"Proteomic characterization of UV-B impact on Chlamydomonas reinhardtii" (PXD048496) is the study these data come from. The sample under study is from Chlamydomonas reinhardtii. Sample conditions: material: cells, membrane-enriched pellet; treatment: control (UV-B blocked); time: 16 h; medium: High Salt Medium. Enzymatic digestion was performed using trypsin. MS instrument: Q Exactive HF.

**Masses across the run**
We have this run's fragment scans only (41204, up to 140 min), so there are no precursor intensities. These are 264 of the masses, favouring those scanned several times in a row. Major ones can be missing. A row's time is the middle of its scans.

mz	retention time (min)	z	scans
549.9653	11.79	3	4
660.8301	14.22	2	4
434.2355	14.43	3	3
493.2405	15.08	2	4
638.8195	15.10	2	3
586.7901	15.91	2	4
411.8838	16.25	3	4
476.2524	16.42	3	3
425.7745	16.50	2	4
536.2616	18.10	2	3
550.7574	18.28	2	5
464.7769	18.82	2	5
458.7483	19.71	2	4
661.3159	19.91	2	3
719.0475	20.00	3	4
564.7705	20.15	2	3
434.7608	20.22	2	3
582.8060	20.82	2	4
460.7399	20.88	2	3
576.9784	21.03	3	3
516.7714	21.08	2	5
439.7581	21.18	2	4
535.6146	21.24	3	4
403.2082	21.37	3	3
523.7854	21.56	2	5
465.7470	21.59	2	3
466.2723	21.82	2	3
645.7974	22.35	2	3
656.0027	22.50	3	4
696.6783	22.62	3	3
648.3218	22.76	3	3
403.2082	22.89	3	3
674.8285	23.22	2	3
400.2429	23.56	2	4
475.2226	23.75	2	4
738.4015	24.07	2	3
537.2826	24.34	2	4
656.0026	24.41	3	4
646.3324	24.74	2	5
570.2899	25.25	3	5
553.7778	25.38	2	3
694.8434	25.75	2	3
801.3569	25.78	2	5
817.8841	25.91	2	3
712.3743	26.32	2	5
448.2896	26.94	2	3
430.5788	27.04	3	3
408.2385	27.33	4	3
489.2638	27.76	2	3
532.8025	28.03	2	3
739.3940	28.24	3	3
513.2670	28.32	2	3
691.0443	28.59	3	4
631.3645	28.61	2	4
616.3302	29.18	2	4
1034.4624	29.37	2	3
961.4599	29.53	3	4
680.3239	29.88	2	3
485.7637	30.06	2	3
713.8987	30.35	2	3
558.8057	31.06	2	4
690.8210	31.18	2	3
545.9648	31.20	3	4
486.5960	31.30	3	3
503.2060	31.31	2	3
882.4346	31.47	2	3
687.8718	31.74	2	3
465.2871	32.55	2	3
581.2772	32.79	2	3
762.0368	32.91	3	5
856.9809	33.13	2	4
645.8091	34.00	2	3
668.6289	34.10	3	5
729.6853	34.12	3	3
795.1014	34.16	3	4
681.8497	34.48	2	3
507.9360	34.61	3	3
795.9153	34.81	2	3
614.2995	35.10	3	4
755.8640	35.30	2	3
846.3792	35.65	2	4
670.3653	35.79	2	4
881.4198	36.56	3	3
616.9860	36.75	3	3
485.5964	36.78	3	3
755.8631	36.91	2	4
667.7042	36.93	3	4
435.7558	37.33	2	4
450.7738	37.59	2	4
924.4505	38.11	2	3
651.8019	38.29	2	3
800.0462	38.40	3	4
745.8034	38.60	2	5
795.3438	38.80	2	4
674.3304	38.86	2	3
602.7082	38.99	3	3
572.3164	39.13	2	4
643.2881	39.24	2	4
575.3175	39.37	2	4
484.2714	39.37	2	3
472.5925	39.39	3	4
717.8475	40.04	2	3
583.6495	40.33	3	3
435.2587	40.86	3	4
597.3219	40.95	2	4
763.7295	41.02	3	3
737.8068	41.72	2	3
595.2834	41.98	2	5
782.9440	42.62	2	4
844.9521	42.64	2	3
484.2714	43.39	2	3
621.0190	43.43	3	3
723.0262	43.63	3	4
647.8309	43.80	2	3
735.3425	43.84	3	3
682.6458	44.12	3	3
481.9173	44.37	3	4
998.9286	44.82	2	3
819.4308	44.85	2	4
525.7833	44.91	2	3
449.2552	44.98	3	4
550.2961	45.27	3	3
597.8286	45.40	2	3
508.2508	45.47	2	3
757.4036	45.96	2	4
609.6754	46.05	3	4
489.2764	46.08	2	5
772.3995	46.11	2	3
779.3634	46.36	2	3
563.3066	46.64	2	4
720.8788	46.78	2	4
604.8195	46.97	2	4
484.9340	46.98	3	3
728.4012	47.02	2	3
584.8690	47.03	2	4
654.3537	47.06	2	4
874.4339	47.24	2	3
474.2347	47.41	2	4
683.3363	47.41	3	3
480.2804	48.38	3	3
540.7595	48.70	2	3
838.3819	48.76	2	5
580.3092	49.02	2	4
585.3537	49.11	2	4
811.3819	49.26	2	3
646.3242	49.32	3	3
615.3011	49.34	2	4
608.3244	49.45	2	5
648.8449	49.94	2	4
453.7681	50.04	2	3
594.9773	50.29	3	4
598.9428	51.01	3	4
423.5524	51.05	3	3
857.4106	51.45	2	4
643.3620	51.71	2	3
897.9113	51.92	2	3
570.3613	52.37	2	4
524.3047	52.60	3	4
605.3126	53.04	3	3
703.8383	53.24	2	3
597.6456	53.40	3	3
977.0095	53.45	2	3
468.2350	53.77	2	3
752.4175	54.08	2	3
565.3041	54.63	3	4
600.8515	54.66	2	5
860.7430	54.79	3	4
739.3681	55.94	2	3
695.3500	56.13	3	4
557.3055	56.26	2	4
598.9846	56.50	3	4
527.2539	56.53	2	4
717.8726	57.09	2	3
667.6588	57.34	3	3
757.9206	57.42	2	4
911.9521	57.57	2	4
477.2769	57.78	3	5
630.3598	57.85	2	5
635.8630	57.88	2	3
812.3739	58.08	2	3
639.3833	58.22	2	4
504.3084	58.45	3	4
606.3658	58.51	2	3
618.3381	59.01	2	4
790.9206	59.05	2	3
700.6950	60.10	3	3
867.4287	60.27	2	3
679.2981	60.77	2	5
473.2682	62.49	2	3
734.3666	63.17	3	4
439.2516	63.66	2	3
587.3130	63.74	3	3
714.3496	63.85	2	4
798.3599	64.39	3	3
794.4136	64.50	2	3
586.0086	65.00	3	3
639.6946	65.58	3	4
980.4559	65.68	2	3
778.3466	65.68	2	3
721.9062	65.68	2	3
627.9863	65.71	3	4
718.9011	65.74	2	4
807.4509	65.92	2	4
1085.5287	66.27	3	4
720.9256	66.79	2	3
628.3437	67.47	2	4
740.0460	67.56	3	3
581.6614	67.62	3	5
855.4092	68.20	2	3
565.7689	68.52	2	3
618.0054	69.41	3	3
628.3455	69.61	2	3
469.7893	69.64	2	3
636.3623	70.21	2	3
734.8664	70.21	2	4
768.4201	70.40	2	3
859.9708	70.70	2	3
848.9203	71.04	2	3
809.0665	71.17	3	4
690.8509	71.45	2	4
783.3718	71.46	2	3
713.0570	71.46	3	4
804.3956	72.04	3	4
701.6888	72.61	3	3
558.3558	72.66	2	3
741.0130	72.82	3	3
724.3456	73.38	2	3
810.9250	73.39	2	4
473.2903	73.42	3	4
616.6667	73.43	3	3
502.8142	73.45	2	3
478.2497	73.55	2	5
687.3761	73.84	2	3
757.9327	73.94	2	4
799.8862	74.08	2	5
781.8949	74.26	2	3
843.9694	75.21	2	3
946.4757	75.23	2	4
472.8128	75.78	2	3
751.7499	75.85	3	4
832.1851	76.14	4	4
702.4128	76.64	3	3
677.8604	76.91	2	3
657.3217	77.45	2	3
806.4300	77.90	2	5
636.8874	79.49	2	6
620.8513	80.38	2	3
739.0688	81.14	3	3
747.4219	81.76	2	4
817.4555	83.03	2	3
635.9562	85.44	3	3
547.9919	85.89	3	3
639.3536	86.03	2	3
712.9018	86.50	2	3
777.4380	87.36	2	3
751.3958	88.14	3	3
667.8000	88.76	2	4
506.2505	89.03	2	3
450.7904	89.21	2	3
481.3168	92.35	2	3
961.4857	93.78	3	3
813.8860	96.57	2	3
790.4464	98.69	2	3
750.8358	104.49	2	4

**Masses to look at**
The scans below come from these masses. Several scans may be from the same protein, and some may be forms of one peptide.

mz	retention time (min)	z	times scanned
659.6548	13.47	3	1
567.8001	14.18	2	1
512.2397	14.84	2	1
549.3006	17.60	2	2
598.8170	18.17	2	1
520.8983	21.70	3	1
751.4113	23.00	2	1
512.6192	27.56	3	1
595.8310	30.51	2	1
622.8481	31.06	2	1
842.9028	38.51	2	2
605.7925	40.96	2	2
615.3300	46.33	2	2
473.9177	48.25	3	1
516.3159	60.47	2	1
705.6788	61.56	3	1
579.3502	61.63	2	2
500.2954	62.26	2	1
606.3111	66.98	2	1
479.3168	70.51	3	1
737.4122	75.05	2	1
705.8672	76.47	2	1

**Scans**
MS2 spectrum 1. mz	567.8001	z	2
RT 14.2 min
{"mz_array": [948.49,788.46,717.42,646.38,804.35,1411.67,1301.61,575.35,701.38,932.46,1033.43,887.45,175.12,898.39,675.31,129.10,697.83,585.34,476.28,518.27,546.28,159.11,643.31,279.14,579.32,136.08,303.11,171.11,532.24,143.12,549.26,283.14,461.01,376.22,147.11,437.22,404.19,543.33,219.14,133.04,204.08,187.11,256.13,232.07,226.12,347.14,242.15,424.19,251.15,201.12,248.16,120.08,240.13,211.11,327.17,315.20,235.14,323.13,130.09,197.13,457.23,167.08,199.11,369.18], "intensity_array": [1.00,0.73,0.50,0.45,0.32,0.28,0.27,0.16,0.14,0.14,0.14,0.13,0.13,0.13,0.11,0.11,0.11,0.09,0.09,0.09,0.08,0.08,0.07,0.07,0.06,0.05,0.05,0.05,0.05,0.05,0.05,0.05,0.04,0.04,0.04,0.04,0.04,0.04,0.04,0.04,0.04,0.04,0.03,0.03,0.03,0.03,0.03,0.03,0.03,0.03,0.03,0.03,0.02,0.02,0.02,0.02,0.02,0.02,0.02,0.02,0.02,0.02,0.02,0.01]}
Match: SVC(cam)AAAVTTVR
P(correct): 99%
From: Elongation factor EF-3 (CHLRE_14g615950v5, A0A2K3CXL2)
What each peak is: 948.49: y9, 788.46: y8, 717.42: y7, 646.38: y6, 575.35: y5, 175.12: y1, 476.28: y4, 159.11: a2, 303.11: internal C(cam)AA, 171.11: internal AV, 143.12: internal AV-CO, 133.04: imm(C(cam)), 204.08: internal C(cam)A-CO, 187.11: b2, 232.07: internal C(cam)A, 347.14: b3, 242.15: internal AAV, 201.12: internal VT

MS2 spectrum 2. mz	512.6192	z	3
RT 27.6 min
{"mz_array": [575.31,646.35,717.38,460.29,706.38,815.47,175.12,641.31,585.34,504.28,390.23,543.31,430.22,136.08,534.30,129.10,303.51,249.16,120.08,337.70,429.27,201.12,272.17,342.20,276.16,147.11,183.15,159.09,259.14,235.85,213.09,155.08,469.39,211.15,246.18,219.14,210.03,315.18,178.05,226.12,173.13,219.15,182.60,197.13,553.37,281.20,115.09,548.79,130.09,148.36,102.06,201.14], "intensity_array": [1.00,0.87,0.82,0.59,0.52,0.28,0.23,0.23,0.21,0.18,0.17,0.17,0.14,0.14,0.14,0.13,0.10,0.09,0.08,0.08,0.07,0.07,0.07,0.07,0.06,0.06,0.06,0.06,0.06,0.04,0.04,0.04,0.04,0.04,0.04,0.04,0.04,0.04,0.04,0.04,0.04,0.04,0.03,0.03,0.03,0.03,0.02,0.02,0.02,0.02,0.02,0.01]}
Match: YIKETALAADALTR
P(correct): 99%
From: Uncharacterized protein (CHLRE_17g744147v5, A0A2K3CS00)
What each peak is: 575.31: y5, 646.35: y6, 717.38: y7, 460.29: y4, 706.38: b6, 175.12: y1, 136.08: imm(Y), 249.16: a2, 276.16: y2, 259.14: b2-H2O, 102.06: imm(E)

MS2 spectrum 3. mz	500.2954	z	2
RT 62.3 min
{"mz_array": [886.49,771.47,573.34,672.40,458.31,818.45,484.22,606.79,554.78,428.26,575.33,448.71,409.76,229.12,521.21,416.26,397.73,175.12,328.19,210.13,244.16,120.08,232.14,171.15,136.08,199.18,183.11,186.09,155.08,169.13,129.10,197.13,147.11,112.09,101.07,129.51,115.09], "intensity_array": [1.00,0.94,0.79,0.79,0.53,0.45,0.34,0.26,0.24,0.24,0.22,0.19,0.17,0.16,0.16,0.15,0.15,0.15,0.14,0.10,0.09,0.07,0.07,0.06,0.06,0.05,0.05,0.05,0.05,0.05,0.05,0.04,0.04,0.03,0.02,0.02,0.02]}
Match: LDVVDLIGR
P(correct): 99%
From: AAA+ ATPase domain-containing protein (CHLRE_03g201100v5, A0A2K3DZD9)
What each peak is: 886.49: y8, 771.47: y7, 573.34: y5, 672.40: y6, 458.31: y4, 229.12: b2, 175.12: y1, 328.19: b3, 232.14: y2, 112.09: imm(R-NH3)

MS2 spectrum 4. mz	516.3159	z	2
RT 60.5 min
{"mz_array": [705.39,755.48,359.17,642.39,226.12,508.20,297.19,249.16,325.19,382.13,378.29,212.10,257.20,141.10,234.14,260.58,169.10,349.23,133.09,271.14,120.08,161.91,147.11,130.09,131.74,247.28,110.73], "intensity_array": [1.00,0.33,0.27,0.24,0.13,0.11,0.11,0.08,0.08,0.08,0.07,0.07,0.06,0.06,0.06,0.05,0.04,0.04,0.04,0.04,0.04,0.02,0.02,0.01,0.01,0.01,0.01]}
Match: YILGISIPR
P(correct): 55%
From: Proton/sulfate cotransporter 2 (SULTR2, A8J6J0), if the peptide is right
What each peak is: 755.48: y7, 642.39: y6, 249.16: a2

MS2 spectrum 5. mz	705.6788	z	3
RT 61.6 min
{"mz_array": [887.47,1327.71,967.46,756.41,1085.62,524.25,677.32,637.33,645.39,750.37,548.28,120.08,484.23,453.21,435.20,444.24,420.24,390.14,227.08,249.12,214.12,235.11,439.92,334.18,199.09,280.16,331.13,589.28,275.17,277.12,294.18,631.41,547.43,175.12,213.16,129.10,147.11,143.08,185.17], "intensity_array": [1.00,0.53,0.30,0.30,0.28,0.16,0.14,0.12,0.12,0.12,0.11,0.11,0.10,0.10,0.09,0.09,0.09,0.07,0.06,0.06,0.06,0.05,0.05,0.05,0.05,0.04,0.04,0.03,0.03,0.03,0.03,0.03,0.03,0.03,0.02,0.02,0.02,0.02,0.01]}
Match: SIHDALSQDFNPLELC(cam)QK
P(correct): 99%
From: Eukaryotic translation initiation factor 3 subunit A (CHLRE_13g564250v5, A0A2K3CZ51)
What each peak is: 887.47: y7, 967.46: b9, 524.25: b5, 677.32: y5, 637.33: b6, 548.28: y4, 120.08: imm(F), 484.23: b9^2+, 453.21: b4, 435.20: y3, 444.24: y7^2+, 331.13: internal SQD, 275.17: y2, 129.10: y1-H2O, 147.11: y1

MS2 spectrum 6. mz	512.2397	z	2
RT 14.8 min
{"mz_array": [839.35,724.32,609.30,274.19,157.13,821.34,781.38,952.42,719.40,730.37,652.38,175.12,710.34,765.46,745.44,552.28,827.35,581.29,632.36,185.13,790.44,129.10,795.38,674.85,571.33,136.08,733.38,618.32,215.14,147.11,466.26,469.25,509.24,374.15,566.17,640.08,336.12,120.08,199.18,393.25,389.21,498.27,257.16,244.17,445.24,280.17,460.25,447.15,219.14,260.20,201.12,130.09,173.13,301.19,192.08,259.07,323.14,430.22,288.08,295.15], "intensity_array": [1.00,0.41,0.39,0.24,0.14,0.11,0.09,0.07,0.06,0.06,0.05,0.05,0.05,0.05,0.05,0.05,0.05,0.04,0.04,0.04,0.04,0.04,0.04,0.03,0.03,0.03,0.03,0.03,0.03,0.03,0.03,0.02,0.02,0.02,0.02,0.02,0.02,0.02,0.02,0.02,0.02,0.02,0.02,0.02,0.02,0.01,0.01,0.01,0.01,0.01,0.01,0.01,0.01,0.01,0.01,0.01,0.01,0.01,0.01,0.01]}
Match: ALDDGYDVR
P(correct): 99%
From: NmrA-like domain-containing protein (CHLRE_02g142146v5, A8JDK2)
What each peak is: 839.35: y7, 724.32: y6, 609.30: y5, 274.19: y2, 157.13: a2, 821.34: y7-H2O, 175.12: y1, 552.28: y4, 185.13: b2, 136.08: imm(Y), 336.12: internal DGY, 389.21: y3, 257.16: y2-NH3, 288.08: internal DDG

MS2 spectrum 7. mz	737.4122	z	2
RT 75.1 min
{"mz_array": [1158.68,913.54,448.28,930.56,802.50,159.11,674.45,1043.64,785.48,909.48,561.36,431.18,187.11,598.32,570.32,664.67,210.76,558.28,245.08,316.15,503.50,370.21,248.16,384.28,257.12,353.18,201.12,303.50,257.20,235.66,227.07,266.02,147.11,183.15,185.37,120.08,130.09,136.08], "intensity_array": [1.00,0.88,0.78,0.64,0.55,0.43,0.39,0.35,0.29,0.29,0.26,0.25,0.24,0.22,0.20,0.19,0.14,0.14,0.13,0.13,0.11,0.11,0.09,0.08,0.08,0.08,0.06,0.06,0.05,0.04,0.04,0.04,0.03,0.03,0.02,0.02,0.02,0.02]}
Match: SVEDIQQLISLTK
P(correct): 99%
From: Eukaryotic translation initiation factor 3 subunit A (CHLRE_13g564250v5, A0A2K3CZ51)
What each peak is: 1158.68: y10, 913.54: y8-NH3, 448.28: y4, 930.56: y8, 802.50: y7, 159.11: a2, 674.45: y6, 1043.64: y9, 785.48: y7-NH3, 561.36: y5, 431.18: b4, 187.11: b2, 245.08: internal ED, 316.15: b3, 370.21: internal IQQ, 248.16: y2, 257.12: internal QQ, 201.12: internal IS, 227.07: internal ED-H2O, 147.11: y1, 130.09: y1-NH3

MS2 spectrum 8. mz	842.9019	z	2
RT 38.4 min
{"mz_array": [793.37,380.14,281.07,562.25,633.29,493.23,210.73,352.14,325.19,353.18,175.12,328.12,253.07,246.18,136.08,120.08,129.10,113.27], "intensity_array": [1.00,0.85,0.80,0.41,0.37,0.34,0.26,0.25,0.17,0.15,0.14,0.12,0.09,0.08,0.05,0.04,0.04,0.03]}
Match: C(pyrocam)HVISAVAAPDDVYGK
P(correct): 40%
From: adenylate kinase (CHLRE_01g029750v5, A0A2K3E6L7), if the peptide is right
What each peak is: 793.37: y7, 380.14: b3, 281.07: b2, 562.25: b5-H2O, 633.29: b6-H2O, 493.23: b4, 352.14: a3, 328.12: internal PDD, 253.07: a2, 136.08: imm(Y), 129.10: y1-H2O

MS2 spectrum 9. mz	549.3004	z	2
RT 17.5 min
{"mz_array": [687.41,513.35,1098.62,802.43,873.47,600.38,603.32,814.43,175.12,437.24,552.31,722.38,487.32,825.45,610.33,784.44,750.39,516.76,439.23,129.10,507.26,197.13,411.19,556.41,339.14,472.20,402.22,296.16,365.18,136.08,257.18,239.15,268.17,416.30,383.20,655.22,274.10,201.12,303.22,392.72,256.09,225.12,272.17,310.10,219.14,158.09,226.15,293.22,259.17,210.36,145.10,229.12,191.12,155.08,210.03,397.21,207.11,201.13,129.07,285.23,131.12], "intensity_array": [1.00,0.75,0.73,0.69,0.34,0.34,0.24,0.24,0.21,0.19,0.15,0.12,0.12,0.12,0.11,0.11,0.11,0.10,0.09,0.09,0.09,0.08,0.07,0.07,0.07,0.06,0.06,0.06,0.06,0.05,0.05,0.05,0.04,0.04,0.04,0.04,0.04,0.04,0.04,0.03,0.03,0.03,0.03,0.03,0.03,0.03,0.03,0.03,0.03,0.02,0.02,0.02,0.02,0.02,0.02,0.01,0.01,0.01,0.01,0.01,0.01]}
Match: (pyro)-QLADSSPLKR
P(correct): 99%
From: 3-isopropylmalate dehydrogenase (CHLRE_07g325400v5, A8I7N8)
What each peak is: 687.41: y6, 513.35: y4, 802.43: y7, 873.47: y8, 600.38: y5, 175.12: y1, 437.24: y8^2+, 197.13: a2, 411.19: b4, 296.16: b3, 268.17: a3, 416.30: y3, 274.10: internal ADS, 303.22: y2, 392.72: y7-H2O^2+, 256.09: internal ADS-H2O, 225.12: b2, 158.09: y1-NH3, 207.11: b2-H2O

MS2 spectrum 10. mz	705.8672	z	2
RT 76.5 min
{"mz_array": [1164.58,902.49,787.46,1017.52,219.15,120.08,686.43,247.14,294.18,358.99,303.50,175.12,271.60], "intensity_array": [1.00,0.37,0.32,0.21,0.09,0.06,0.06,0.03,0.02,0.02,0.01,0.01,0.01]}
Match: FVFDDTGLEVLR
P(correct): 99%
From: DUF3119 family protein (CHLRE_07g323600v5, A8I7F2)
What each peak is: 1164.58: y10, 902.49: y8, 787.46: y7, 1017.52: y9, 219.15: a2, 120.08: imm(F), 686.43: y6, 247.14: b2, 175.12: y1

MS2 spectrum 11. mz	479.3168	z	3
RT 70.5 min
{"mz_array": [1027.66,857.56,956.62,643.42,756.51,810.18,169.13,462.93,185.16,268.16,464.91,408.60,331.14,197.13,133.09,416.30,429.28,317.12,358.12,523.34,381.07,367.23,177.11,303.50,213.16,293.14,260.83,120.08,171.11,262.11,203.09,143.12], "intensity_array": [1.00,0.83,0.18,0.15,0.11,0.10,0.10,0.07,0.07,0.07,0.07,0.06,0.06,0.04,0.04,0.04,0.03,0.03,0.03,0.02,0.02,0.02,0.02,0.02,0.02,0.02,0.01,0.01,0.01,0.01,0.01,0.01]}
Match: LVPVAVTLNLLKR
P(correct): 99%
From: adenylate kinase (CHLRE_01g029750v5, A0A2K3E6L7)
What each peak is: 1027.66: y9, 857.56: y7, 956.62: y8, 643.42: y5, 756.51: y6, 169.13: internal VP-CO, 185.16: a2, 268.16: internal PVA, 408.60: y11^3+, 197.13: internal VP, 416.30: y3, 429.28: y7^2+, 367.23: internal VPVA, 213.16: b2, 171.11: internal VA, 143.12: internal VA-CO

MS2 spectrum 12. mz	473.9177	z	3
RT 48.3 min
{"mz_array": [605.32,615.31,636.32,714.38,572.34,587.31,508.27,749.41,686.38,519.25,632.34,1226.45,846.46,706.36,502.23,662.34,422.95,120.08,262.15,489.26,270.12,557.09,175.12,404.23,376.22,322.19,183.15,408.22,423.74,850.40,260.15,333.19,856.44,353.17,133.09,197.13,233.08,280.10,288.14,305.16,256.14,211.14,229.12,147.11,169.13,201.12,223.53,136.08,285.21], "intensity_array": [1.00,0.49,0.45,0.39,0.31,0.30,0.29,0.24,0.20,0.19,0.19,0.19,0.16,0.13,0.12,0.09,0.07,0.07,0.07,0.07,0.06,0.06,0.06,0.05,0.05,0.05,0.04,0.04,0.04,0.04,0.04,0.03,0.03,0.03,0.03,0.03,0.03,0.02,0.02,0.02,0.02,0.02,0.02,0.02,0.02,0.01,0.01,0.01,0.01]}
Match: TDRELVTPWFR
P(correct): 99%
From: Eukaryotic translation initiation factor 3 subunit A (CHLRE_13g564250v5, A0A2K3CZ51)
What each peak is: 605.32: y4, 615.31: b5, 714.38: b6, 587.31: y4-H2O, 508.27: y3, 502.23: b4, 120.08: imm(F), 175.12: y1, 322.19: y2, 408.22: b7^2+, 305.16: y2-NH3, 201.12: internal VT

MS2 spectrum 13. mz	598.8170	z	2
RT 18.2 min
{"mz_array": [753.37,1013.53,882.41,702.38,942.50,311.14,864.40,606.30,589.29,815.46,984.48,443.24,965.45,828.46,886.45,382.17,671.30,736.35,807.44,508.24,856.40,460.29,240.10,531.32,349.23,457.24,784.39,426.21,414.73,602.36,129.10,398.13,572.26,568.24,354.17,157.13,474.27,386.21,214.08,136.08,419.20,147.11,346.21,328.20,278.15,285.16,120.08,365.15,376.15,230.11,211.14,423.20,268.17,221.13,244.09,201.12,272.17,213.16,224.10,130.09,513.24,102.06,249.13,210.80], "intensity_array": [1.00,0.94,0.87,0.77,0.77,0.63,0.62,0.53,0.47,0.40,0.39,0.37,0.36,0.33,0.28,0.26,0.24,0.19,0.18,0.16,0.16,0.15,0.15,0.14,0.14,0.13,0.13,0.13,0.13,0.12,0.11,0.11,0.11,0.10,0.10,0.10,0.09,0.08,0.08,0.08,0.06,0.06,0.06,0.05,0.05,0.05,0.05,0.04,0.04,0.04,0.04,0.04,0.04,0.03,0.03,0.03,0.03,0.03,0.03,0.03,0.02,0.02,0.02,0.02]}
Match: (pyro)-QQAAIIDQQAK
P(correct): 99%
From: Uncharacterized protein (CHLRE_06g278125v5, A0A2K3DNX1)
What each peak is: 702.38: y6, 311.14: b3, 815.46: y7, 382.17: b4, 240.10: b2, 457.24: y4-NH3, 129.10: y1-H2O, 354.17: a4, 474.27: y4, 147.11: y1, 346.21: y3, 365.15: b4-NH3, 201.12: y2-NH3, 130.09: y1-NH3

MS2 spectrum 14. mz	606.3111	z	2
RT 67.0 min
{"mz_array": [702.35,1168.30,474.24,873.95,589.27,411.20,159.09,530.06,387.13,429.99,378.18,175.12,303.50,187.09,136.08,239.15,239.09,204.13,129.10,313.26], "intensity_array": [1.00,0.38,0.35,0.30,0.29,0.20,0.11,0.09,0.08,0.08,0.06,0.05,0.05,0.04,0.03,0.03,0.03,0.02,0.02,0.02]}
Match: (pyro)-QIWVIDGQNR
P(correct): 99%
From: Elongation factor EF-3 (CHLRE_14g615950v5, A0A2K3CXL2)
What each peak is: 702.35: y6, 474.24: y4, 589.27: y5, 411.20: b3, 159.09: imm(W), 175.12: y1

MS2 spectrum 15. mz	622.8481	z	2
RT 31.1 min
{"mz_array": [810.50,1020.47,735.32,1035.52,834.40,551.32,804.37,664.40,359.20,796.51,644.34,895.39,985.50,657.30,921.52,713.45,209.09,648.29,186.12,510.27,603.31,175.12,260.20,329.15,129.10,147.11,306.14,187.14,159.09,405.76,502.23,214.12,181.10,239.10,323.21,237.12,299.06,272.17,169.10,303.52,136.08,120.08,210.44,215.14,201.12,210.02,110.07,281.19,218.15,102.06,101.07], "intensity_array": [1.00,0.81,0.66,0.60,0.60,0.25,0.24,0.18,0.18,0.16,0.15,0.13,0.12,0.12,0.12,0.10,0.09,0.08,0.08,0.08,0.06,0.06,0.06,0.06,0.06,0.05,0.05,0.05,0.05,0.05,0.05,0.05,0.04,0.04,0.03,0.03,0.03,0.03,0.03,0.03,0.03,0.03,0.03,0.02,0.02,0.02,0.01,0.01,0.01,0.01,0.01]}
Match: (pyro)-QPPEPPKLDIK
P(correct): 99%
From: Uncharacterized protein (CHLRE_06g278125v5, A0A2K3DNX1)
What each peak is: 810.50: y7, 551.32: internal PPKLD, 664.40: internal PPKLDI, 985.50: b9, 713.45: y6, 209.09: b2, 260.20: y2, 129.10: y1-H2O, 147.11: y1, 306.14: b3, 405.76: y7^2+, 181.10: a2, 323.21: internal PPK, 102.06: imm(E), 101.07: imm(Q)

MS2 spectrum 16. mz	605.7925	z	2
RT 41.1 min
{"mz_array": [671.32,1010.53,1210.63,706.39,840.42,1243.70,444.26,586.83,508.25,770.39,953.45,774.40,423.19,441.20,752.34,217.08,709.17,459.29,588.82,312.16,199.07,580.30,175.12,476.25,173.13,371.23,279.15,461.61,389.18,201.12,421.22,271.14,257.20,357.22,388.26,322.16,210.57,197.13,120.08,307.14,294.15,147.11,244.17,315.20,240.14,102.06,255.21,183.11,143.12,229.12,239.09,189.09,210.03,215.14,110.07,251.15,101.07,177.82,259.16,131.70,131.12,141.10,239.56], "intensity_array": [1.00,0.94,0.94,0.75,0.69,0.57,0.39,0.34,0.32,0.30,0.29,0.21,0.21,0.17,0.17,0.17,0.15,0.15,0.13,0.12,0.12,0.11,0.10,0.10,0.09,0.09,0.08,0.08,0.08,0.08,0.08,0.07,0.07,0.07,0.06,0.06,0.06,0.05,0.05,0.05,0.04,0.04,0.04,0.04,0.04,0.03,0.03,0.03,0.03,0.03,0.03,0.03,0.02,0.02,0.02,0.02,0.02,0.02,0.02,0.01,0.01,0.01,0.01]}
Match: (pyro)-QLSEVYSVM(ox)R
P(correct): 99%
From: Eukaryotic translation initiation factor 3 subunit A (CHLRE_13g564250v5, A0A2K3CZ51)
What each peak is: 671.32: y5, 706.39: y6-CH4SO, 444.26: y4-CH4SO, 508.25: y4, 770.39: y6, 423.19: b4-H2O, 441.20: b4, 312.16: b3, 175.12: y1, 421.22: y3, 357.22: y3-CH4SO, 322.16: y2, 197.13: a2, 294.15: b3-H2O, 102.06: imm(E), 101.07: imm(Q)

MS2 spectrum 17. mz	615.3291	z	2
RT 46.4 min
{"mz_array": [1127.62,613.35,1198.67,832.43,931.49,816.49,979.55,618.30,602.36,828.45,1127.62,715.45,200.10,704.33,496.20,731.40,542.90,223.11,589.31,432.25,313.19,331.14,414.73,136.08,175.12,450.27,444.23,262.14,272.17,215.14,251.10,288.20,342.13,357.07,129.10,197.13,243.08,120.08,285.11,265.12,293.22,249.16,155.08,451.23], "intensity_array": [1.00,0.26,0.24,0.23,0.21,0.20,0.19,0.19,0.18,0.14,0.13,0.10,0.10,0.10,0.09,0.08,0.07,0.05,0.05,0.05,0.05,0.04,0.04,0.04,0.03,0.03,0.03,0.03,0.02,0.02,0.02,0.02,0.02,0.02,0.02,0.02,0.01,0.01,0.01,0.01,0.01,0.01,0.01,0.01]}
Match: SYYTLAAATLR
P(correct): 99%
From: Elongation factor EF-3 (CHLRE_14g615950v5, A0A2K3CXL2)
What each peak is: 816.49: y8, 979.55: y9, 602.36: y6, 715.45: y7, 223.11: a2, 136.08: imm(Y), 175.12: y1, 251.10: b2, 288.20: y2
Likely interfering peptide: AQLAQMAPVVKDEWVR [z=3] - 200.10: b2, 313.19: b3, 589.31: y4, 704.33: y5, 832.43: y6, 1127.62: y9

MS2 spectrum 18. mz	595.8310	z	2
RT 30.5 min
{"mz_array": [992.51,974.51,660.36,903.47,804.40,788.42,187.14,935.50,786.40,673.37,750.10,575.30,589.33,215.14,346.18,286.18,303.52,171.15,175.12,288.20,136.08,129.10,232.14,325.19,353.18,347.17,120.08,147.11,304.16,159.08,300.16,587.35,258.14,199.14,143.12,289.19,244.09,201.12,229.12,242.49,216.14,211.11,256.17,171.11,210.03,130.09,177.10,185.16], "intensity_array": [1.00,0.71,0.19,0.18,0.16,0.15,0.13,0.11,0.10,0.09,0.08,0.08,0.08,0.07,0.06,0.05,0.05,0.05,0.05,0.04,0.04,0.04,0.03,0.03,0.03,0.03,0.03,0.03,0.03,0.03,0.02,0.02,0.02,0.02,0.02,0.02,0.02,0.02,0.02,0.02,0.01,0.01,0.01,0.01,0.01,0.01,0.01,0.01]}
Match: VVGFQAAITER
P(correct): 99%
From: Uncharacterized protein (CHLRE_09g394350v5, A0A2K3DDA3)
What each peak is: 992.51: y9, 974.51: y9-H2O, 660.36: y6, 788.42: y7, 187.14: internal IT-CO, 935.50: y8, 673.37: b7, 589.33: y5, 215.14: internal IT, 286.18: internal AIT, 171.15: a2, 175.12: y1, 347.17: internal FQA, 120.08: imm(F), 304.16: y2, 199.14: b2, 256.17: b3

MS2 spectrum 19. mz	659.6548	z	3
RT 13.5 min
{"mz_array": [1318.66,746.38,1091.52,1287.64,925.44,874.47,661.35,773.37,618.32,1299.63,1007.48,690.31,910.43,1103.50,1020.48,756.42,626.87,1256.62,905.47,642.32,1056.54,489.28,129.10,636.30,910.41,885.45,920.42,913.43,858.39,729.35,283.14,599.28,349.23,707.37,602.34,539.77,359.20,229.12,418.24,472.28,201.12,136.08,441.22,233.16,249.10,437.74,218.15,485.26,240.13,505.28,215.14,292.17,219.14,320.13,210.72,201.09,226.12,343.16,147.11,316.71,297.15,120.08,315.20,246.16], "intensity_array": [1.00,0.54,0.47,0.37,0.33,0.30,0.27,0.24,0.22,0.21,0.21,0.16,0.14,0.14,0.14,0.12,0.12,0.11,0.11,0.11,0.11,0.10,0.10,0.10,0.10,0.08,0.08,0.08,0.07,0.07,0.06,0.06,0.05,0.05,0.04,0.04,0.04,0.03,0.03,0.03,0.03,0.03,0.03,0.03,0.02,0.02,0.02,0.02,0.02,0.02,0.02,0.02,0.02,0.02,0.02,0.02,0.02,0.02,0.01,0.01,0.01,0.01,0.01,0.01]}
Match: (pyro)-QAYKTDPANMKQEAATAR
P(correct): 90%
From: Uncharacterized protein (CHLRE_02g095146v5, A8JEG6)
What each peak is: 746.38: y7, 1287.64: y12, 874.47: y8, 618.32: y6, 690.31: b6, 489.28: y5, 858.39: b8, 729.35: y7-NH3, 283.14: internal PAN, 418.24: y4, 136.08: imm(Y), 437.74: y8^2+, 246.16: y2

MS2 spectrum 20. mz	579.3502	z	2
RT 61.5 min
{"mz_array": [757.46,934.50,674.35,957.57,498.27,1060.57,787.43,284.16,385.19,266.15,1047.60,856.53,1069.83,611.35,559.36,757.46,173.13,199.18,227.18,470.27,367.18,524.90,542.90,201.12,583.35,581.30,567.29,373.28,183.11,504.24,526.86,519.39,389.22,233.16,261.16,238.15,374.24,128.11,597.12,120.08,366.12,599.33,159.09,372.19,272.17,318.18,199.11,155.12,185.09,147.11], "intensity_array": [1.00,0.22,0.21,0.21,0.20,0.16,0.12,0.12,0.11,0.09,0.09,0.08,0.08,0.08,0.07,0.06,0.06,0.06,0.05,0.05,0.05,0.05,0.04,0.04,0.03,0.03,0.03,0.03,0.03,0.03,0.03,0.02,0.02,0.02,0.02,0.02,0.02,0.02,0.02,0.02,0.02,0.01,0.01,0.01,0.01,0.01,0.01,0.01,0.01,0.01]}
Match: VTTVPTWLLK
P(correct): 99%
From: NmrA-like domain-containing protein (CHLRE_02g142146v5, A8JDK2)
What each peak is: 757.46: y6, 957.57: y8, 498.27: internal PTWL, 284.16: b3-H2O, 385.19: internal PTW, 856.53: y7, 611.35: internal PTWLL, 559.36: y4, 173.13: a2, 199.18: internal LL-CO, 227.18: internal LL, 367.18: internal PTW-H2O, 201.12: b2, 373.28: y3, 183.11: b2-H2O, 159.09: imm(W), 199.11: internal PT, 147.11: y1

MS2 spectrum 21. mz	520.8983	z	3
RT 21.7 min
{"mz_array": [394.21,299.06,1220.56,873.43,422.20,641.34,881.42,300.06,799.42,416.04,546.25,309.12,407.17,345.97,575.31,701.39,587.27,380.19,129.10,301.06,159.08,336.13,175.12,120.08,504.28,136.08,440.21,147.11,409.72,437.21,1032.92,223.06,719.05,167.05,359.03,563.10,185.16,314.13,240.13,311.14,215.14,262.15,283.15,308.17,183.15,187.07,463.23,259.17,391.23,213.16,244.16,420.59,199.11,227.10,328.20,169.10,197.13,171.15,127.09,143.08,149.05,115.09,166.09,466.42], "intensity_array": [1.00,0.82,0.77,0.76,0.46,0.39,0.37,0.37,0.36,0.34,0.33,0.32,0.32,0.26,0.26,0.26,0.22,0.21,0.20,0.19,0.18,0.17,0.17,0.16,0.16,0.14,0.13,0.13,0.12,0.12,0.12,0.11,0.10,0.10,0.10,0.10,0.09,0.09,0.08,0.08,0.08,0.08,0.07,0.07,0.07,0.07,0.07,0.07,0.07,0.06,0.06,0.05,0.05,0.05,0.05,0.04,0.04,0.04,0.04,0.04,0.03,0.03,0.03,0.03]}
Match: DAGPESMTMHLESR
P(correct): 99%
From: Eukaryotic translation initiation factor 3 subunit A (CHLRE_13g564250v5, A0A2K3CZ51)
What each peak is: 873.43: y7, 641.34: y5, 546.25: y9^2+, 380.19: internal HLE, 159.08: a2, 175.12: y1, 504.28: y4, 437.21: y7^2+, 314.13: internal PES, 262.15: y2, 187.07: b2

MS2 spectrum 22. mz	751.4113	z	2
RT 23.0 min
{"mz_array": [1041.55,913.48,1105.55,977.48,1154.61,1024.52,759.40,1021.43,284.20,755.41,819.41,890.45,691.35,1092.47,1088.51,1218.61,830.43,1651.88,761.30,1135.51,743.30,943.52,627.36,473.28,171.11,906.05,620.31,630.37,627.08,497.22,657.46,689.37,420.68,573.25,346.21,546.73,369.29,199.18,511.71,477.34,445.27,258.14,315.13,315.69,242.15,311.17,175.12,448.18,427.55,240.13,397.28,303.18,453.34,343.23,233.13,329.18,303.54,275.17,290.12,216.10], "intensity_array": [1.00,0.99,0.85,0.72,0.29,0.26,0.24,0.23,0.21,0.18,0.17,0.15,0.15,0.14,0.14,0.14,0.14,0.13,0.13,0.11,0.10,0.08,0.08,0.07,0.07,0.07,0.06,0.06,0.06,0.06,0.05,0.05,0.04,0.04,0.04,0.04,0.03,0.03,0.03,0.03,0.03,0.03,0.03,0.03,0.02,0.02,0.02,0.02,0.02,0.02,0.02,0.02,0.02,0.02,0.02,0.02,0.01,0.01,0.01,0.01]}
Match: VALIQSAQAM(ox)GIQR
P(correct): 99%
From: NmrA-like domain-containing protein (CHLRE_02g142146v5, A8JDK2)
What each peak is: 1041.55: y10-CH4SO, 913.48: y9-CH4SO, 1105.55: y10, 977.48: y9, 284.20: b3, 755.41: y7-CH4SO, 819.41: y7, 890.45: y8, 691.35: y6, 1088.51: y10-NH3, 1218.61: y11, 627.36: y6-CH4SO, 473.28: y4, 171.11: b2, 620.31: y5, 369.29: a4, 175.12: y1, 397.28: b4, 303.18: y2
Likely interfering peptide: ADRDESSPYAAM(ox)LAAQDVAQK [z=3] - 346.21: y3, 445.27: y4, 759.40: y7, 761.30: b7, 830.43: y8, 943.52: y9

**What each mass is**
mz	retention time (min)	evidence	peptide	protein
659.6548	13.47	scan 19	(pyro)-QAYKTDPANMKQEAATAR	Uncharacterized protein (A8JEG6)
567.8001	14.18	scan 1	SVC(cam)AAAVTTVR	Elongation factor EF-3 (A0A2K3CXL2)
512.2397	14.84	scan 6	ALDDGYDVR	NmrA-like domain-containing protein (A8JDK2)
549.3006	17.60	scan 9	(pyro)-QLADSSPLKR	3-isopropylmalate dehydrogenase (A8I7N8)
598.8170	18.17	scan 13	(pyro)-QQAAIIDQQAK	Uncharacterized protein (A0A2K3DNX1)
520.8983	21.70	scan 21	DAGPESMTMHLESR	Eukaryotic translation initiation factor 3 subunit A (A0A2K3CZ51)
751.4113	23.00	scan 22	VALIQSAQAM(ox)GIQR	NmrA-like domain-containing protein (A8JDK2)
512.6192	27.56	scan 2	YIKETALAADALTR	Uncharacterized protein (A0A2K3CS00)
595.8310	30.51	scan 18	VVGFQAAITER	Uncharacterized protein (A0A2K3DDA3)
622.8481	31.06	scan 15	(pyro)-QPPEPPKLDIK	Uncharacterized protein (A0A2K3DNX1)
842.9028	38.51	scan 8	C(pyrocam)HVISAVAAPDDVYGK (only a guess)	adenylate kinase (A0A2K3E6L7), if the peptide is right
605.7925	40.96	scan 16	(pyro)-QLSEVYSVM(ox)R	Eukaryotic translation initiation factor 3 subunit A (A0A2K3CZ51)
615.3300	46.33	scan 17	SYYTLAAATLR	Elongation factor EF-3 (A0A2K3CXL2)
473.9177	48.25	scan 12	TDRELVTPWFR	Eukaryotic translation initiation factor 3 subunit A (A0A2K3CZ51)
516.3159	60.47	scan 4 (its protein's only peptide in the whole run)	YILGISIPR (uncertain)	SULTR2, if the peptide is right (rests on one peptide)
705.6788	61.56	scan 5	SIHDALSQDFNPLELC(cam)QK	Eukaryotic translation initiation factor 3 subunit A (A0A2K3CZ51)
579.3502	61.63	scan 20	VTTVPTWLLK	NmrA-like domain-containing protein (A8JDK2)
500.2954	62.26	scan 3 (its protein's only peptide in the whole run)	LDVVDLIGR	AAA+ ATPase domain-containing protein (A0A2K3DZD9) (rests on one peptide)
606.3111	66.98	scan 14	(pyro)-QIWVIDGQNR	Elongation factor EF-3 (A0A2K3CXL2)
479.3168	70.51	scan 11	LVPVAVTLNLLKR	adenylate kinase (A0A2K3E6L7)
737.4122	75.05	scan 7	SVEDIQQLISLTK	Eukaryotic translation initiation factor 3 subunit A (A0A2K3CZ51)
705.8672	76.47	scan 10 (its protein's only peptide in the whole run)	FVFDDTGLEVLR	DUF3119 family protein (A8I7F2) (rests on one peptide)

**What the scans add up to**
- Scans 1, 14 and 17: 3 peptides of Elongation factor EF-3 (CHLRE_14g615950v5, A0A2K3CXL2). These scans cover residues 386-396, 733-743 and 883-892 of its 1073 residues.
- Scans 5, 7, 12, 16 and 21: 5 peptides of Eukaryotic translation initiation factor 3 subunit A (CHLRE_13g564250v5, A0A2K3CZ51). These scans cover residues 148-158, 224-237, 256-268, 406-423 and 468-477 of its 1033 residues.
- Scans 6, 20 and 22: 3 peptides of NmrA-like domain-containing protein (CHLRE_02g142146v5, A8JDK2). These scans cover residues 73-81, 143-156 and 279-288 of its 372 residues.
- Scans 13 and 15: 2 peptides of Uncharacterized protein (CHLRE_06g278125v5, A0A2K3DNX1). These scans cover residues 813-823 and 1002-1012 of its 1238 residues.